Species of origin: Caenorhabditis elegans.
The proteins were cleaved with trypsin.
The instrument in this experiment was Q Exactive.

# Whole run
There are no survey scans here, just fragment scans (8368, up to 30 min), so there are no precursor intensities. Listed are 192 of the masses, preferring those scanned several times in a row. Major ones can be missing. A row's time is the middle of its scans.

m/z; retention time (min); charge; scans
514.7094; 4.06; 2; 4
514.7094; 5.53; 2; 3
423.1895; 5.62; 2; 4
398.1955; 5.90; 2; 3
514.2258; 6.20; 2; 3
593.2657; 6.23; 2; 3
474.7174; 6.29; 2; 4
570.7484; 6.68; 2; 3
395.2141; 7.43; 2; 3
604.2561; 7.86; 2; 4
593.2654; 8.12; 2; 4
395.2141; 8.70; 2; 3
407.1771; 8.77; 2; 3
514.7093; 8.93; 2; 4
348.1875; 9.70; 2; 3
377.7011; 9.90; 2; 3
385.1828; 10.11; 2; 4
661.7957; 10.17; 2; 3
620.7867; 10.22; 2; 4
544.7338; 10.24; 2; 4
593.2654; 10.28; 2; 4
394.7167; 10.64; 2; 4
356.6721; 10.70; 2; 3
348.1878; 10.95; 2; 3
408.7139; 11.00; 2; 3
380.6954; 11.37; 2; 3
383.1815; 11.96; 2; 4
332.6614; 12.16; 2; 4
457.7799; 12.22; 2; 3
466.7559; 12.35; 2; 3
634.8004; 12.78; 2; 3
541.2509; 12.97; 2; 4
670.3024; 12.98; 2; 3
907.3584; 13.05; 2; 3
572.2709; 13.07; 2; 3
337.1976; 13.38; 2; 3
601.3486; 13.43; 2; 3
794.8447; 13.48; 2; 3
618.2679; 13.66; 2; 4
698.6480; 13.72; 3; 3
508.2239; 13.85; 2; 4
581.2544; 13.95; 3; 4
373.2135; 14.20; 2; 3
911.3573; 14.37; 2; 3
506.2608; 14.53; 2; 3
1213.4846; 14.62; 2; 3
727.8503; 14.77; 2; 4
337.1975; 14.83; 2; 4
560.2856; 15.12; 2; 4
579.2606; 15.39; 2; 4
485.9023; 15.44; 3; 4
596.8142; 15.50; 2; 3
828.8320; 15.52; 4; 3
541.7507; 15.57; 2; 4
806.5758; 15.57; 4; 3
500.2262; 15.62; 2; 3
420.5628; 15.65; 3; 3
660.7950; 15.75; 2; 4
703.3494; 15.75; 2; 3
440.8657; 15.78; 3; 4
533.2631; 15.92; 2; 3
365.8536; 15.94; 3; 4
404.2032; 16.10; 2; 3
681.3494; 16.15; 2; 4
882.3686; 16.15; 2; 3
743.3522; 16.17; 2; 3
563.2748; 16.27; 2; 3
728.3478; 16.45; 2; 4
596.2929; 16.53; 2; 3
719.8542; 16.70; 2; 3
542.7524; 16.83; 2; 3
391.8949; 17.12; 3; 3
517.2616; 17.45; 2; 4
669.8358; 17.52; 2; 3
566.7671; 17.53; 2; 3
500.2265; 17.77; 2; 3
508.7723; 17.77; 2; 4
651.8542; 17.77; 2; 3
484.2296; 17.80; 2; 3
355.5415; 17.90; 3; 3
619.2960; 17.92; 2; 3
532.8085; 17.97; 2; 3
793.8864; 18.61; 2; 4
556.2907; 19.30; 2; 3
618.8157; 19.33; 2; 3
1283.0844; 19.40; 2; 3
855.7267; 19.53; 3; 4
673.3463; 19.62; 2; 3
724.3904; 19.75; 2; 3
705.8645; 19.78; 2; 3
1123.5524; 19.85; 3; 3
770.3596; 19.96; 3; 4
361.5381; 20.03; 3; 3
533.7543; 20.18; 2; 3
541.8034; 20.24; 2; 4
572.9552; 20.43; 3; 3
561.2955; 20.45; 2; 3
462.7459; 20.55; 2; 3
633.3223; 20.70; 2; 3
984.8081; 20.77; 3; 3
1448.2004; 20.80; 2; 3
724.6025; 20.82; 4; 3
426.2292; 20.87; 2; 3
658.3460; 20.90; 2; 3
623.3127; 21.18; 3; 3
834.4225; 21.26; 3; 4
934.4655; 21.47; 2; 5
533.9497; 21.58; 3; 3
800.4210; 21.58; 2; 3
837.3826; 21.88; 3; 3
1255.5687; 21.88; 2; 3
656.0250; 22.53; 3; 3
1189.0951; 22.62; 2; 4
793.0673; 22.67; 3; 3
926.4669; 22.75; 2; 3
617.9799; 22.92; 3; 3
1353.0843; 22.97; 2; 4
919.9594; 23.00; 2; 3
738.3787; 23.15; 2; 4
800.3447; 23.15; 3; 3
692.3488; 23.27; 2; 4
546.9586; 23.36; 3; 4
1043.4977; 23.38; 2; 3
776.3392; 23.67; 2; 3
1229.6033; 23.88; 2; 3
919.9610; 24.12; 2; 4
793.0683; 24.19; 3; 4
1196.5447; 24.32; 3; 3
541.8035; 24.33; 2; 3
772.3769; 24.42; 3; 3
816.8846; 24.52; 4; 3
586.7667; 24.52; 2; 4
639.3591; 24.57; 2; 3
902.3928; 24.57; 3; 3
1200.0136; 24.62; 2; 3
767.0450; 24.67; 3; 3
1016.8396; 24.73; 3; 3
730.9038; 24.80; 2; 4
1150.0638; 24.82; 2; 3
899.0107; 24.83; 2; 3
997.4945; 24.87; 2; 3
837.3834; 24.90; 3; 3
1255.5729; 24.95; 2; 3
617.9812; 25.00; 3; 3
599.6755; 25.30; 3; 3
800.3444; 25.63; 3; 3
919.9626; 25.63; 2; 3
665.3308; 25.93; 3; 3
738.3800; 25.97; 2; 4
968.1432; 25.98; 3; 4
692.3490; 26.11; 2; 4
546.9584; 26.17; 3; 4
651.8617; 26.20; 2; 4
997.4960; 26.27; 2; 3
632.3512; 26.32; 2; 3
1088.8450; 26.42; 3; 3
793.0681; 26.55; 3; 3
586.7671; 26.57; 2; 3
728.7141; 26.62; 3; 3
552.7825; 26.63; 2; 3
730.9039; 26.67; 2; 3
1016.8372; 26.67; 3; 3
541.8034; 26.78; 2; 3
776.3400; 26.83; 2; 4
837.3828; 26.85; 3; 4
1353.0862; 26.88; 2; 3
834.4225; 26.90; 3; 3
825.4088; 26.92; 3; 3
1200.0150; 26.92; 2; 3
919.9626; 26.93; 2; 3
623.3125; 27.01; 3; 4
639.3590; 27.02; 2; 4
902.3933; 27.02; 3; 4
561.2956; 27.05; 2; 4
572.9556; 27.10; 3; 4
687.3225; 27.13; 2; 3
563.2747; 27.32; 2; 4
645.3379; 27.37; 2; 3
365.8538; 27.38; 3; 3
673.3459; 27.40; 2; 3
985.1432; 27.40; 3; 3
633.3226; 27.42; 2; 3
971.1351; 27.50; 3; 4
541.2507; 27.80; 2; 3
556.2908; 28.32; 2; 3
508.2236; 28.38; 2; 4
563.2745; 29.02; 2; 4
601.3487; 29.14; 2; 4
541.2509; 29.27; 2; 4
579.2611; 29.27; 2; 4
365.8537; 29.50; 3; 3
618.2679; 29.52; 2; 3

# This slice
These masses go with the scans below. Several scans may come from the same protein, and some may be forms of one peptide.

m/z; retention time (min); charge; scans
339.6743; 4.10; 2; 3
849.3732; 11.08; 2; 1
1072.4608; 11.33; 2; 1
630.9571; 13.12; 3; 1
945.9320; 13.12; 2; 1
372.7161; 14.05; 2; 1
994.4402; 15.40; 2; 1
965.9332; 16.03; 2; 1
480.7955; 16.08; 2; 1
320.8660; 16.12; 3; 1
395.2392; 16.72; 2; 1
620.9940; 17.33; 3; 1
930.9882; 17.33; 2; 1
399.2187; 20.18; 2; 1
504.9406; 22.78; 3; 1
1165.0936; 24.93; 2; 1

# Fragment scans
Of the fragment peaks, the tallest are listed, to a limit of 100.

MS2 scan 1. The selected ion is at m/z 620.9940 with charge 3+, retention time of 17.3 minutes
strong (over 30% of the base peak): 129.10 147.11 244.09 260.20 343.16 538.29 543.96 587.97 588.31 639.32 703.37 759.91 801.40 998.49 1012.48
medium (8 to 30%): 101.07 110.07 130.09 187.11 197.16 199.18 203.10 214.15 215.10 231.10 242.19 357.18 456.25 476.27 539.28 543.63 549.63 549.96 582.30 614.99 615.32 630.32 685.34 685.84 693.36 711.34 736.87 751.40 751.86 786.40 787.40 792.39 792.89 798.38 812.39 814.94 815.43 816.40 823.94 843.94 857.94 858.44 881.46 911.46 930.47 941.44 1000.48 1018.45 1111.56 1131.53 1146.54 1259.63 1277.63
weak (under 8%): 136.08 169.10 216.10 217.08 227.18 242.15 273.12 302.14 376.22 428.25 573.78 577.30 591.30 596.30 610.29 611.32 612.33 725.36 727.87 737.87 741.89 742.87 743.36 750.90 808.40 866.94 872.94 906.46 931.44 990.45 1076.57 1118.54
Top hit: VDQLKSDQSRLDSELK
Estimated confidence: confident
Assigned peaks:
| m/z | ion |
|---|---|
| 129.10 | y1-H2O+ |
| 703.37 | y12++ |
| 260.20 | y2+ |
| 588.31 | y15+++ isotope |
| 343.16 | b3+ |
| 801.40 | b14++ |
| 759.91 | y13++ |
| 147.11 | y1+ |
| 587.97 | y15+++ |
| 639.32 | y11++ |
| 538.29 | y9++ |
| 244.09 | DQ internal |
| 130.09 | y1-NH3+ |
| 101.07 | imm. Q |
| 215.10 | b2+ |
| 242.19 | y2-H2O+ |
| 815.43 | y14-NH3++ |
| 476.27 | y4+ |
| 881.46 | y15++ |
| 549.96 | y14+++ isotope |
| 615.32 | p-NH3+++ |
| 823.94 | y14++ |
| 693.36 | b12++ |
| 858.44 | b15++ isotope |
| 792.89 | b14-H2O++ isotope |
| 187.11 | a2+ |
| 1259.63 | y11-H2O+ |
| 549.63 | y14+++ |
| 786.40 | b7+ |
| 1277.63 | y11+ |
| 792.39 | b14-H2O++ |
| 614.99 | p-H2O+++ |
| 751.40 | y13-NH3++ |
| 814.94 | y14-H2O++ |
| 456.25 | b4+ |
| 630.32 | y11-H2O++ |
| 736.87 | b13++ |
| 857.94 | b15++ |
| 214.15 | QL-CO internal |
| 357.18 | DQL internal |
| 217.08 | SE internal |
| 727.87 | b13-H2O++ |
| 428.25 | a4+ |
| 872.94 | y15-NH3++ |
| 591.30 | y5+ |
| 242.15 | QL internal |
| 216.10 | QS internal |
| 750.90 | y13-H2O++ |
Probably co-isolated: TEAESWYQTK, charge 2, m/z 621.79; its peaks: b2+ 231.10, b3+ 302.14, y3+ 376.22, y4+ 539.28, y5+ 725.36, y6+ 812.39, y7+ 941.44, y8+ 1012.48

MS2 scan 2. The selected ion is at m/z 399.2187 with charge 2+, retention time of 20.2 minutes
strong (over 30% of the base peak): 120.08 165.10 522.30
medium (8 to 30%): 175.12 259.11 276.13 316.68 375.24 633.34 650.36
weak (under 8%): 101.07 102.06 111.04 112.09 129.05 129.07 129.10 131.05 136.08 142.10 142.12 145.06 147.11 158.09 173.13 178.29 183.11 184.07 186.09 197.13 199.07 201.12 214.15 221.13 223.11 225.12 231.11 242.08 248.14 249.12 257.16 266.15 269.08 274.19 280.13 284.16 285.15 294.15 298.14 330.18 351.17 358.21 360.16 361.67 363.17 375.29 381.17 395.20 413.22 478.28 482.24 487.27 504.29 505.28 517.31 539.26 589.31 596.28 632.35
Top hit: FAGFSIR
Estimated confidence: likely
Assigned peaks:
| m/z | ion |
|---|---|
| 120.08 | imm. F |
| 522.30 | y4+ |
| 633.34 | y6-NH3+ |
| 650.36 | y6+ |
| 175.12 | y1+ |
| 375.24 | y3+ |
| 316.68 | y6-H2O++ |
| 276.13 | b3+ |
| 505.28 | y4-NH3+ |
| 504.29 | y4-H2O+ |
| 201.12 | SI internal |
| 158.09 | y1-NH3+ |
| 183.11 | SI-H2O internal |
| 358.21 | y3-NH3+ |
| 173.13 | SI-CO internal |
| 632.35 | y6-H2O+ |
| 248.14 | a3+ |
| 112.09 | imm. R-NH3 |
| 129.07 | AG internal |
| 101.07 | AG-CO internal |
| 363.17 | AGFS internal |

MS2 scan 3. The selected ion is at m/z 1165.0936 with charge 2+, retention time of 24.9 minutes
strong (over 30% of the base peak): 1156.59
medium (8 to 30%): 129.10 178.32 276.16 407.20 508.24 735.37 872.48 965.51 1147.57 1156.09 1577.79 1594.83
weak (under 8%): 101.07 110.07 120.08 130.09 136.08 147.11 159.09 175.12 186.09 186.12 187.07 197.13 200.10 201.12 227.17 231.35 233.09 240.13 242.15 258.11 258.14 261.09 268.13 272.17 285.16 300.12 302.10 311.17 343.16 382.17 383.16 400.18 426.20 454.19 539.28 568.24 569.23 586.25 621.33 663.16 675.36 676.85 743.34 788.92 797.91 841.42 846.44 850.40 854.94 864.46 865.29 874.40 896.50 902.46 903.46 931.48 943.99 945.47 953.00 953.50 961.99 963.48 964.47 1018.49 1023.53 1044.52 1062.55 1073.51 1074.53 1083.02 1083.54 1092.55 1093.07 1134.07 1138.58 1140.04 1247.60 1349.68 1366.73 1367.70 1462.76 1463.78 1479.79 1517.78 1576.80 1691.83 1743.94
Top hit: QGVDADINGLRQVLDNLTMEK
Estimated confidence: confident
Assigned peaks:
| m/z | ion |
|---|---|
| 1156.59 | p-NH3++ |
| 1156.09 | p-H2O++ |
| 508.24 | y4+ |
| 735.37 | y6+ |
| 965.51 | y17++ |
| 407.20 | y3+ |
| 872.48 | y15++ |
| 1594.83 | b15+ |
| 129.10 | y1-H2O+ |
| 276.16 | y2+ |
| 1577.79 | b15-NH3+ |
| 258.14 | y2-H2O+ |
| 147.11 | y1+ |
| 953.50 | b18-NH3++ |
| 850.40 | y7+ |
| 963.48 | y8+ |
| 383.16 | b4-NH3+ |
| 1092.55 | y20-NH3++ |
| 1349.68 | b13-NH3+ |
| 285.16 | b3+ |
| 586.25 | b6+ |
| 382.17 | b4-H2O+ |
| 621.33 | y5+ |
| 945.47 | y8-H2O+ |
| 1479.79 | b14+ |
| 1743.94 | y15+ |
| 400.18 | b4+ |
| 343.16 | DIN internal |
| 454.19 | b5-NH3+ |
| 1691.83 | b16-NH3+ |
| 1462.76 | b14-NH3+ |
| 953.00 | b18-H2O++ |
| 268.13 | b3-NH3+ |
| 186.09 | b2+ |
| 1576.80 | b15-H2O+ |
| 187.07 | DA internal |
| 1062.55 | y9+ |
| 302.10 | DAD internal |
| 797.91 | b15++ |
| 130.09 | y1-NH3+ |
| 101.07 | a1+ |

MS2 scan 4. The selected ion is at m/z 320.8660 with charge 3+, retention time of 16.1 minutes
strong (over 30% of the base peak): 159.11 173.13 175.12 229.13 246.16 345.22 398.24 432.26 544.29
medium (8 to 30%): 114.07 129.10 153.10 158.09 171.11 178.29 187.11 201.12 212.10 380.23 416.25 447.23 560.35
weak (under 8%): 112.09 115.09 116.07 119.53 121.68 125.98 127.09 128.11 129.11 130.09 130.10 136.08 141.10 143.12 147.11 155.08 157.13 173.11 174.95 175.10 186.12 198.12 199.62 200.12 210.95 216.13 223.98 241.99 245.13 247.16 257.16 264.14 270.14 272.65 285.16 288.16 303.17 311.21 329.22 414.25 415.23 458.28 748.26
Top hit: KSISISVAR
Estimated confidence: confident
Assigned peaks:
| m/z | ion |
|---|---|
| 432.26 | y4+ |
| 175.12 | y1+ |
| 246.16 | y2+ |
| 173.13 | SI-CO internal |
| 159.11 | SV-CO internal |
| 345.22 | y3+ |
| 398.24 | b4-H2O+ |
| 229.13 | y2-NH3+ |
| 158.09 | y1-NH3+ |
| 171.11 | VA internal |
| 416.25 | b4+ |
| 187.11 | SV internal |
| 201.12 | SI internal |
| 414.25 | y4-H2O+ |
| 216.13 | b2+ |
| 198.12 | b2-H2O+ |
| 329.22 | b3+ |
| 311.21 | b3-H2O+ |
| 173.11 | y3++ |
| 199.62 | b4-H2O++ |
| 112.09 | imm. R-NH3 |
| 270.14 | SIS-H2O internal |
| 143.12 | VA-CO internal |
| 288.16 | SIS internal |
| 415.23 | y4-NH3+ |

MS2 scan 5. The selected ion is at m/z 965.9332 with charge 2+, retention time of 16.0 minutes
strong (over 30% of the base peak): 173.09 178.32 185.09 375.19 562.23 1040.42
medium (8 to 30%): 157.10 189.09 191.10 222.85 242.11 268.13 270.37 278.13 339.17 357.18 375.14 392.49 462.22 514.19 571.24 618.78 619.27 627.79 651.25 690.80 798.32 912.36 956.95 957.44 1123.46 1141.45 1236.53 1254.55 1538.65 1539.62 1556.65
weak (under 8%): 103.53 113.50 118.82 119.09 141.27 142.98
Top hit: SSSDHHFNQTIGSASPSTA
Estimated confidence: confident
Assigned peaks:
| m/z | ion |
|---|---|
| 375.19 | y4+ |
| 185.09 | SP internal |
| 562.23 | b10-H2O++ |
| 1040.42 | b9+ |
| 173.09 | y2-H2O+ |
| 651.25 | b6+ |
| 798.32 | b7+ |
| 462.22 | y5+ |
| 690.80 | b13-H2O++ |
| 1538.65 | b15-H2O+ |
| 191.10 | y2+ |
| 1254.55 | b11+ |
| 1236.53 | b11-H2O+ |
| 278.13 | y3+ |
| 1123.46 | b10-H2O+ |
| 157.10 | SP-CO internal |
| 912.36 | b8+ |
| 357.18 | y4-H2O+ |
| 618.78 | b11-H2O++ |
| 619.27 | b11-NH3++ |
| 571.24 | b10++ |
| 627.79 | b11++ |
| 1141.45 | b10+ |
| 514.19 | b5+ |
| 189.09 | ST internal |

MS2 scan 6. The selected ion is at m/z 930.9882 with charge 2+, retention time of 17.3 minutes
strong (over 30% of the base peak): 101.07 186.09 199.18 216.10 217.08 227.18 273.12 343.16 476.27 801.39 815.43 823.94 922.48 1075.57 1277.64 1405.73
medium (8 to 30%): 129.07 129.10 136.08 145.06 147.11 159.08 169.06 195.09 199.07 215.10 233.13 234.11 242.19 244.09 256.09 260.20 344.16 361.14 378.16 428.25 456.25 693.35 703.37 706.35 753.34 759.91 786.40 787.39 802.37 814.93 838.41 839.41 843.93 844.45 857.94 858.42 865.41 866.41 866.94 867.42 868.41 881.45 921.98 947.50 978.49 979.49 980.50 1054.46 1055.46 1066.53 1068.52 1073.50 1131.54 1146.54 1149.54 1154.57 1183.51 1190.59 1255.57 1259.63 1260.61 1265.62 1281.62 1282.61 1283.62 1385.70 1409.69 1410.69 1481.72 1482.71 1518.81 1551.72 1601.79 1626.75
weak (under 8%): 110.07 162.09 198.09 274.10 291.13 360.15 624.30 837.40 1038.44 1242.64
Same neutral mass as scan 1, in a different charge state and at about the same time. Shared peaks include that scan's y1+, y2+, y4+, y11+, y12++, y13++, y14++ and y15++.
Top hit: VDQLKSDQSRLDSELK
Estimated confidence: confident
Assigned peaks:
| m/z | ion |
|---|---|
| 343.16 | b3+ |
| 1277.64 | y11+ |
| 101.07 | imm. Q |
| 1405.73 | y12+ |
| 823.94 | y14++ |
| 922.48 | p-NH3++ |
| 216.10 | QS internal |
| 217.08 | SE internal |
| 1075.57 | y9+ |
| 801.39 | b14++ |
| 476.27 | y4+ |
| 815.43 | y14-NH3++ |
| 129.10 | y1-H2O+ |
| 1385.70 | b12+ |
| 921.98 | p-H2O++ |
| 260.20 | y2+ |
| 1259.63 | y11-H2O+ |
| 456.25 | b4+ |
| 244.09 | DQ internal |
| 1190.59 | y10+ |
| 147.11 | y1+ |
| 814.93 | y14-H2O++ |
| 759.91 | y13++ |
| 703.37 | y12++ |
| 1601.79 | b14+ |
| 1260.61 | y11-NH3+ |
| 881.45 | y15++ |
| 693.35 | b12++ |
| 857.94 | b15++ |
| 786.40 | b7+ |
| 242.19 | y2-H2O+ |
| 215.10 | b2+ |
| 199.07 | SE-H2O internal |
| 428.25 | a4+ |
| 1518.81 | y13+ |
| 198.09 | QS-H2O internal |

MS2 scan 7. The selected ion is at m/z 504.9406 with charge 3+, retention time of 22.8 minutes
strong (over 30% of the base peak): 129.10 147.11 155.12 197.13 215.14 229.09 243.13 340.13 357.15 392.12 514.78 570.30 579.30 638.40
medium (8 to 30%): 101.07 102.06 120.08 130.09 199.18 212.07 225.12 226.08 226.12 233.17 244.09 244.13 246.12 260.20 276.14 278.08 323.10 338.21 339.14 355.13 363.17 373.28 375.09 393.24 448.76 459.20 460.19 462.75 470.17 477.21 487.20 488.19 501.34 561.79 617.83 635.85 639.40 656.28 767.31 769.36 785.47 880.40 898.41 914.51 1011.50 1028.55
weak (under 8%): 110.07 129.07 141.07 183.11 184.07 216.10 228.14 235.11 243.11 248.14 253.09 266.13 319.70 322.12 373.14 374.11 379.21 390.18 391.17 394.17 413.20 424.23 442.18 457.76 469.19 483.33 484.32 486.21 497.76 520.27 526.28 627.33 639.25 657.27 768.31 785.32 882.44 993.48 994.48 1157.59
Top hit: ELLENEFHQILK
Estimated confidence: confident
Assigned peaks:
| m/z | ion |
|---|---|
| 215.14 | a2+ |
| 570.30 | y9-H2O++ |
| 147.11 | y1+ |
| 514.78 | y8++ |
| 579.30 | y9++ |
| 243.13 | b2+ |
| 638.40 | y5+ |
| 129.10 | y1-H2O+ |
| 260.20 | y2+ |
| 785.47 | y6+ |
| 635.85 | y10++ |
| 101.07 | imm. Q |
| 130.09 | y1-NH3+ |
| 120.08 | imm. F |
| 501.34 | y4+ |
| 102.06 | a1+ |
| 1028.55 | y8+ |
| 225.12 | b2-H2O+ |
| 448.76 | y7-H2O++ |
| 393.24 | y6++ |
| 914.51 | y7+ |
| 373.28 | y3+ |
| 338.21 | b3-H2O+ |
| 110.07 | imm. H |
| 319.70 | y5++ |
| 484.32 | y4-NH3+ |
| 457.76 | y7++ |
| 391.17 | NEF internal |
| 413.20 | FHQ internal |
| 526.28 | FHQI internal |
| 424.23 | y10+++ |
| 379.21 | HQI internal |
| 483.33 | y4-H2O+ |
| 1157.59 | y9+ |
| 627.33 | y10-NH3++ |

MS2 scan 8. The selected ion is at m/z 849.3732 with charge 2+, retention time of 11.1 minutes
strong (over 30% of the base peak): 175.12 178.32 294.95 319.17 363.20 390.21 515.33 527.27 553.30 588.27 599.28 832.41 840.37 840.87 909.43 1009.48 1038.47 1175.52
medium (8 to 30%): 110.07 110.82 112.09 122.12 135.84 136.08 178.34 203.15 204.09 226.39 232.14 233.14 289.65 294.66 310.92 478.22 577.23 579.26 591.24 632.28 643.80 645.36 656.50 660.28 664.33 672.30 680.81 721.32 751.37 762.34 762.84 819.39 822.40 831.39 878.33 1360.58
Top hit: SSYGQHESASHHASGR
Estimated confidence: confident
Assigned peaks:
| m/z | ion |
|---|---|
| 909.43 | y9+ |
| 840.87 | p-NH3++ |
| 588.27 | y11++ |
| 1038.47 | y10+ |
| 1175.52 | y11+ |
| 319.17 | y3+ |
| 840.37 | p-H2O++ |
| 390.21 | y4+ |
| 175.12 | y1+ |
| 527.27 | y5+ |
| 762.34 | y14++ |
| 577.23 | b11-H2O++ |
| 822.40 | y8+ |
| 136.08 | imm. Y |
| 660.28 | b6+ |
| 579.26 | y11-H2O++ |
| 110.07 | imm. H |
| 751.37 | y7+ |
| 632.28 | a6+ |
| 680.81 | y13++ |
| 664.33 | y6+ |
| 672.30 | y13-NH3++ |
| 232.14 | y2+ |
| 112.09 | imm. R-NH3 |

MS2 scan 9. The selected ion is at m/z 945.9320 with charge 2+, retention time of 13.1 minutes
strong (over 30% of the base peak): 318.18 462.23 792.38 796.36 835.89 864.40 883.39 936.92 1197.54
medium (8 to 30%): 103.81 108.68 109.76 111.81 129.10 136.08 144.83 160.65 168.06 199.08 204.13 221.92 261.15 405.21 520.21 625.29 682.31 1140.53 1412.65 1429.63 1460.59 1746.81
Top hit: YGSGGGSKGGSISGGGYGSGGGK
Estimated confidence: confident
Assigned peaks:
| m/z | ion |
|---|---|
| 1197.54 | y15+ |
| 883.39 | y11+ |
| 462.23 | y6+ |
| 796.36 | y10+ |
| 864.40 | y22++ |
| 318.18 | y4+ |
| 835.89 | y21++ |
| 936.92 | p-H2O++ |
| 792.38 | y20++ |
| 129.10 | y1-H2O+ |
| 1140.53 | y14+ |
| 405.21 | y5+ |
| 625.29 | y7+ |
| 261.15 | y3+ |
| 682.31 | y8+ |
| 136.08 | imm. Y |
| 1429.63 | b17+ |
| 204.13 | y2+ |

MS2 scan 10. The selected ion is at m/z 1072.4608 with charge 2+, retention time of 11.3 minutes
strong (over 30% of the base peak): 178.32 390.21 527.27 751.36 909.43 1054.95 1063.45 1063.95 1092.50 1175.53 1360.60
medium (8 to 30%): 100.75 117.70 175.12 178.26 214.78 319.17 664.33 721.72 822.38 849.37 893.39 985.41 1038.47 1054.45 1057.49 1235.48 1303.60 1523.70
Relative to scan 8, this peptide measures about 446.18 Da heavier. The peaks in common include scan 8's y4+, y5+, y6+, y7+, y8+, y9+, y10+ and y11+.
Top hit: SSGQSSSYGQHESASHHASGR
Estimated confidence: confident
Assigned peaks:
| m/z | ion |
|---|---|
| 1063.95 | p-NH3++ |
| 1063.45 | p-H2O++ |
| 1175.53 | y11+ |
| 909.43 | y9+ |
| 527.27 | y5+ |
| 390.21 | y4+ |
| 1360.60 | y13+ |
| 751.36 | y7+ |
| 1038.47 | y10+ |
| 985.41 | b20++ |
| 664.33 | y6+ |
| 1303.60 | y12+ |
| 1235.48 | b12+ |
| 1523.70 | y14+ |
| 319.17 | y3+ |
| 822.38 | y8+ |
| 849.37 | y16++ |
| 175.12 | y1+ |

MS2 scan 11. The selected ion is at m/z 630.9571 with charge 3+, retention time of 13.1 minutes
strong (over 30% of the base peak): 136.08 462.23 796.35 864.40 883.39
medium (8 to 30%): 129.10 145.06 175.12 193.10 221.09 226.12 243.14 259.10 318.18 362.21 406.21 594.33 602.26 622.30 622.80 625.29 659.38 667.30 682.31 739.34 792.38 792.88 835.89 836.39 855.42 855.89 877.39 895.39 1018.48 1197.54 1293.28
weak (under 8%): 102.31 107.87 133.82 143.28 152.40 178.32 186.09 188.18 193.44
Same neutral mass as scan 9, in a different charge state and at about the same time. Shared peaks include that scan's y7+, y8+, y10+, y11+, y15+, y20++, y21++ and y22++.
Top hit: YGSGGGSKGGSISGGGYGSGGGK
Estimated confidence: confident
Assigned peaks:
| m/z | ion |
|---|---|
| 136.08 | imm. Y |
| 883.39 | y11+ |
| 796.35 | y10+ |
| 462.23 | y6+ |
| 864.40 | y22++ |
| 836.39 | y21++ isotope |
| 221.09 | b2+ |
| 835.89 | y21++ |
| 129.10 | y1-H2O+ |
| 1197.54 | y15+ |
| 739.34 | y9+ |
| 895.39 | b11+ |
| 792.88 | y20++ isotope |
| 682.31 | y8+ |
| 792.38 | y20++ |
| 855.89 | y22-NH3++ |
| 625.29 | y7+ |
| 193.10 | a2+ |
| 318.18 | y4+ |
| 243.14 | y3-H2O+ |
| 259.10 | GSGG internal |
| 145.06 | GS internal |

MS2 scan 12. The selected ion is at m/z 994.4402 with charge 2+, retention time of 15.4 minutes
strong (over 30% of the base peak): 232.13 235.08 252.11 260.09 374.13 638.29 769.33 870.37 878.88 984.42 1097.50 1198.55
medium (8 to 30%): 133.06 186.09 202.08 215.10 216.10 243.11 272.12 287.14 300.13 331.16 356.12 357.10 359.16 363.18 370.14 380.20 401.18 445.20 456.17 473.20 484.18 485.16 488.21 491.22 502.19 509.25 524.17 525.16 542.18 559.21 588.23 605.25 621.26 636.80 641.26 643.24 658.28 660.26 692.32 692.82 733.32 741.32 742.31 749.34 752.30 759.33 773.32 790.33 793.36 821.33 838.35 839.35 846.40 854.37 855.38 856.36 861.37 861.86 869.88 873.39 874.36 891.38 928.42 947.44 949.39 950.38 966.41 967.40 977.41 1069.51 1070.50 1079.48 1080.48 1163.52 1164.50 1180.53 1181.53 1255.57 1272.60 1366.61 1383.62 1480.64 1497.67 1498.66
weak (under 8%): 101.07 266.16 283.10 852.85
Top hit: NHKEEMSQLTGQNSGDVN
Estimated confidence: confident
Assigned peaks:
| m/z | ion |
|---|---|
| 252.11 | b2+ |
| 1097.50 | b9+ |
| 374.13 | NSGD internal |
| 1198.55 | b10+ |
| 984.42 | b8+ |
| 769.33 | b6+ |
| 260.09 | SGD internal |
| 878.88 | b16++ |
| 638.29 | b5+ |
| 235.08 | b2-NH3+ |
| 232.13 | y2+ |
| 870.37 | b16-NH3++ |
| 856.36 | b7+ |
| 133.06 | y1+ |
| 1080.48 | b9-NH3+ |
| 509.25 | b4+ |
| 1383.62 | b12+ |
| 605.25 | y6+ |
| 1181.53 | b10-NH3+ |
| 380.20 | b3+ |
| 473.20 | y5-H2O+ |
| 1255.57 | b11+ |
| 359.16 | SGDV internal |
| 1180.53 | b10-H2O+ |
| 202.08 | NS internal |
| 752.30 | b6-NH3+ |
| 1069.51 | a9+ |
| 966.41 | b8-H2O+ |
| 287.14 | TGQ internal |
| 621.26 | b5-NH3+ |
| 186.09 | GQ internal |
| 216.10 | SQ internal |
| 838.35 | b7-H2O+ |
| 363.18 | b3-NH3+ |
| 692.82 | b12++ isotope |
| 790.33 | y8+ |
| 1480.64 | b13-NH3+ |
| 749.34 | b13++ |
| 1366.61 | b12-NH3+ |
| 891.38 | y9+ |
| 215.10 | y2-NH3+ |
| 401.18 | TGQN internal |
| 300.13 | GQN internal |
| 692.32 | b12++ |
| 1497.67 | b13+ |
| 928.42 | b17++ |
| 272.12 | GDV internal |
| 243.11 | QN internal |
| 869.88 | b16-H2O++ |
| 266.16 | HK internal |
| 101.07 | imm. Q |

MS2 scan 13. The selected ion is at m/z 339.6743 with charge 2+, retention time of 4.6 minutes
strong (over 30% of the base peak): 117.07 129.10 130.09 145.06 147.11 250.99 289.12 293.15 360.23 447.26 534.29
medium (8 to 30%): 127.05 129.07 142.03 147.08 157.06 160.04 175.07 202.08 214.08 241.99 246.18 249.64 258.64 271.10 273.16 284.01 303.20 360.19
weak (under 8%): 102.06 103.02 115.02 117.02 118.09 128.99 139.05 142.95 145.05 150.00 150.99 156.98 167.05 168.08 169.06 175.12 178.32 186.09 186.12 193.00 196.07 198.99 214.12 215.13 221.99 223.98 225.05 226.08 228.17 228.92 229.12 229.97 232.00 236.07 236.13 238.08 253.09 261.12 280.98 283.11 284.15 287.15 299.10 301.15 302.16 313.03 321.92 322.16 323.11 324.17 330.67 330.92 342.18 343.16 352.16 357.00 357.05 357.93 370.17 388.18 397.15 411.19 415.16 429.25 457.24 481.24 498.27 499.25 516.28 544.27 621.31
Top hit: GSSSGGVK
Estimated confidence: confident
Assigned peaks:
| m/z | ion |
|---|---|
| 534.29 | y6+ |
| 447.26 | y5+ |
| 147.11 | y1+ |
| 117.07 | a2+ |
| 360.23 | y4+ |
| 145.06 | b2+ |
| 129.10 | y1-H2O+ |
| 289.12 | SSGG internal |
| 130.09 | y1-NH3+ |
| 147.08 | SS-CO internal |
| 303.20 | y3+ |
| 214.08 | b3-H2O+ |
| 246.18 | y2+ |
| 175.07 | SS internal |
| 202.08 | SGG internal |
| 157.06 | SS-H2O internal |
| 258.64 | y6-H2O++ |
| 127.05 | b2-H2O+ |
| 516.28 | y6-H2O+ |
| 301.15 | SGGV internal |
| 429.25 | y5-H2O+ |
| 330.67 | p-H2O++ |
| 228.17 | y2-H2O+ |
| 214.12 | GGV internal |
| 415.16 | b6-H2O+ |
| 215.13 | y5-H2O++ |
| 302.16 | y7-H2O++ |

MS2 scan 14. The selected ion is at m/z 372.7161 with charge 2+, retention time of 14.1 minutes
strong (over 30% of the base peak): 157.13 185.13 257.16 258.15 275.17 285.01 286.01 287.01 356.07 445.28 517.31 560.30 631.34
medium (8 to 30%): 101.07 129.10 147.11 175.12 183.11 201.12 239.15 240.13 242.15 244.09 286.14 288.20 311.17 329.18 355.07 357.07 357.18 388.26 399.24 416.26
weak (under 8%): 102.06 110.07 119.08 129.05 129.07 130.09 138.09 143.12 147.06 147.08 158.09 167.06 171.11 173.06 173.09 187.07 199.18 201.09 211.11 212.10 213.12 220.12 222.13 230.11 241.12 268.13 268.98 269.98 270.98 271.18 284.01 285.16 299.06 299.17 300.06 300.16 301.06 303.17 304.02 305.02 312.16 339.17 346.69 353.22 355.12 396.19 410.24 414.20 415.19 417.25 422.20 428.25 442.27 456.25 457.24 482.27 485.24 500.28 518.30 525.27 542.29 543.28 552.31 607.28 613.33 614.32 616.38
Top hit: LADGLQK
Estimated confidence: confident
Assigned peaks:
| m/z | ion |
|---|---|
| 631.34 | y6+ |
| 157.13 | a2+ |
| 560.30 | y5+ |
| 258.15 | y2-NH3+ |
| 445.28 | y4+ |
| 275.17 | y2+ |
| 185.13 | b2+ |
| 257.16 | y2-H2O+ |
| 286.14 | DGL internal |
| 244.09 | ADG internal |
| 329.18 | a4+ |
| 129.10 | y1-H2O+ |
| 357.18 | b4+ |
| 101.07 | imm. Q |
| 147.11 | y1+ |
| 242.15 | LQ internal |
| 388.26 | y3+ |
| 543.28 | y5-NH3+ |
| 130.09 | y1-NH3+ |
| 428.25 | y4-NH3+ |
| 614.32 | y6-NH3+ |
| 171.11 | GL internal |
| 613.33 | y6-H2O+ |
| 414.20 | DGLQ internal |
| 299.17 | GLQ internal |
| 542.29 | y5-H2O+ |
| 339.17 | b4-H2O+ |
| 143.12 | GL-CO internal |
| 173.06 | DG internal |
| 187.07 | AD internal |
| 300.16 | b3+ |

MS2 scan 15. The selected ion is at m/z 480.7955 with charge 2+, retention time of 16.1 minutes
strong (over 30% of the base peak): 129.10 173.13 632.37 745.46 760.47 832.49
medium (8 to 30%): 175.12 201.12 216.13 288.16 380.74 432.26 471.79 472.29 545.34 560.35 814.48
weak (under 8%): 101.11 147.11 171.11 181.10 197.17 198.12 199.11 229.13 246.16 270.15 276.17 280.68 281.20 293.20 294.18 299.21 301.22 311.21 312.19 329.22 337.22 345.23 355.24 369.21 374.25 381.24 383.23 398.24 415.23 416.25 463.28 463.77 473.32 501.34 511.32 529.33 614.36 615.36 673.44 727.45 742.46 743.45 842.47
Top hit: KSIERISK
Estimated confidence: probable
Assigned peaks:
| m/z | ion |
|---|---|
| 832.49 | y7+ |
| 632.37 | y5+ |
| 129.10 | y1-H2O+ |
| 173.13 | SI-CO internal |
| 745.46 | y6+ |
| 201.12 | SI internal |
| 472.29 | p-NH3++ |
| 471.79 | p-H2O++ |
| 814.48 | b7+ |
| 216.13 | b2+ |
| 198.12 | b2-H2O+ |
| 199.11 | b2-NH3+ |
| 101.11 | a1+ |
| 329.22 | b3+ |
| 311.21 | b3-H2O+ |
| 614.36 | b5+ |
| 312.19 | b3-NH3+ |
| 147.11 | y1+ |
| 301.22 | a3+ |
| 727.45 | b6+ |

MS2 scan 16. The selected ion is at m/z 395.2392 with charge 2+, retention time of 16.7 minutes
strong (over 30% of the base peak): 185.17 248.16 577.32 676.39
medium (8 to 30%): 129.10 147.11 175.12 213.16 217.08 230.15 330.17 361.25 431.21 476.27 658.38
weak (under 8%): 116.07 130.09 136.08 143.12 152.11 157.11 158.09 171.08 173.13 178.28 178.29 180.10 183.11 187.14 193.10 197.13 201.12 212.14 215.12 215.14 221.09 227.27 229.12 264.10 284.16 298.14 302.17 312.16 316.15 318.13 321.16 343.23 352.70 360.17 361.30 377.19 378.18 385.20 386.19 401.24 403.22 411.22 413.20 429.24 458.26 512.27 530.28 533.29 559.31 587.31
Top hit: LVTDLTK
Estimated confidence: probable
Assigned peaks:
| m/z | ion |
|---|---|
| 185.17 | a2+ |
| 577.32 | y5+ |
| 248.16 | y2+ |
| 676.39 | y6+ |
| 361.25 | y3+ |
| 330.17 | TDL internal |
| 147.11 | y1+ |
| 213.16 | b2+ |
| 431.21 | TDLT internal |
| 217.08 | TD internal |
| 129.10 | y1-H2O+ |
| 476.27 | y4+ |
| 230.15 | y2-H2O+ |
| 658.38 | y6-H2O+ |
| 316.15 | VTD internal |
| 215.14 | LT internal |
| 559.31 | y5-H2O+ |
| 173.13 | VT-CO internal |
| 130.09 | y1-NH3+ |
| 343.23 | y3-H2O+ |
| 298.14 | VTD-H2O internal |
| 201.12 | VT internal |
| 187.14 | LT-CO internal |
| 401.24 | a4+ |
| 312.16 | TDL-H2O internal |
| 229.12 | DL internal |
| 197.13 | LT-H2O internal |
| 429.24 | b4+ |
| 411.22 | b4-H2O+ |
| 458.26 | y4-H2O+ |
| 183.11 | VT-H2O internal |

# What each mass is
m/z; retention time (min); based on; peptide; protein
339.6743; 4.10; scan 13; GSSSGGVK; -
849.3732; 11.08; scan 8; SSYGQHESASHHASGR; -
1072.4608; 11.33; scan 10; SSGQSSSYGQHESASHHASGR; -
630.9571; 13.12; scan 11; YGSGGGSKGGSISGGGYGSGGGK; -
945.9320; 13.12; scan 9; YGSGGGSKGGSISGGGYGSGGGK; -
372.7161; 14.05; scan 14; LADGLQK; -
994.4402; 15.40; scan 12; NHKEEMSQLTGQNSGDVN; -
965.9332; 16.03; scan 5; SSSDHHFNQTIGSASPSTA; -
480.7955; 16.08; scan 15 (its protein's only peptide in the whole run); KSIERISK; nfya-2 (rests on one peptide)
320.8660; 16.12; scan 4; KSISISVAR; -
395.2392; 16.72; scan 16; LVTDLTK; -
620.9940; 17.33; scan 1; VDQLKSDQSRLDSELK; -
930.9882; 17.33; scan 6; VDQLKSDQSRLDSELK; -
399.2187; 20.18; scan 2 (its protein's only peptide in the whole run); FAGFSIR (uncertain); C30E1.4, if the peptide is right (rests on one peptide)
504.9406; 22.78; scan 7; ELLENEFHQILK; -
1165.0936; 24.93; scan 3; QGVDADINGLRQVLDNLTMEK; -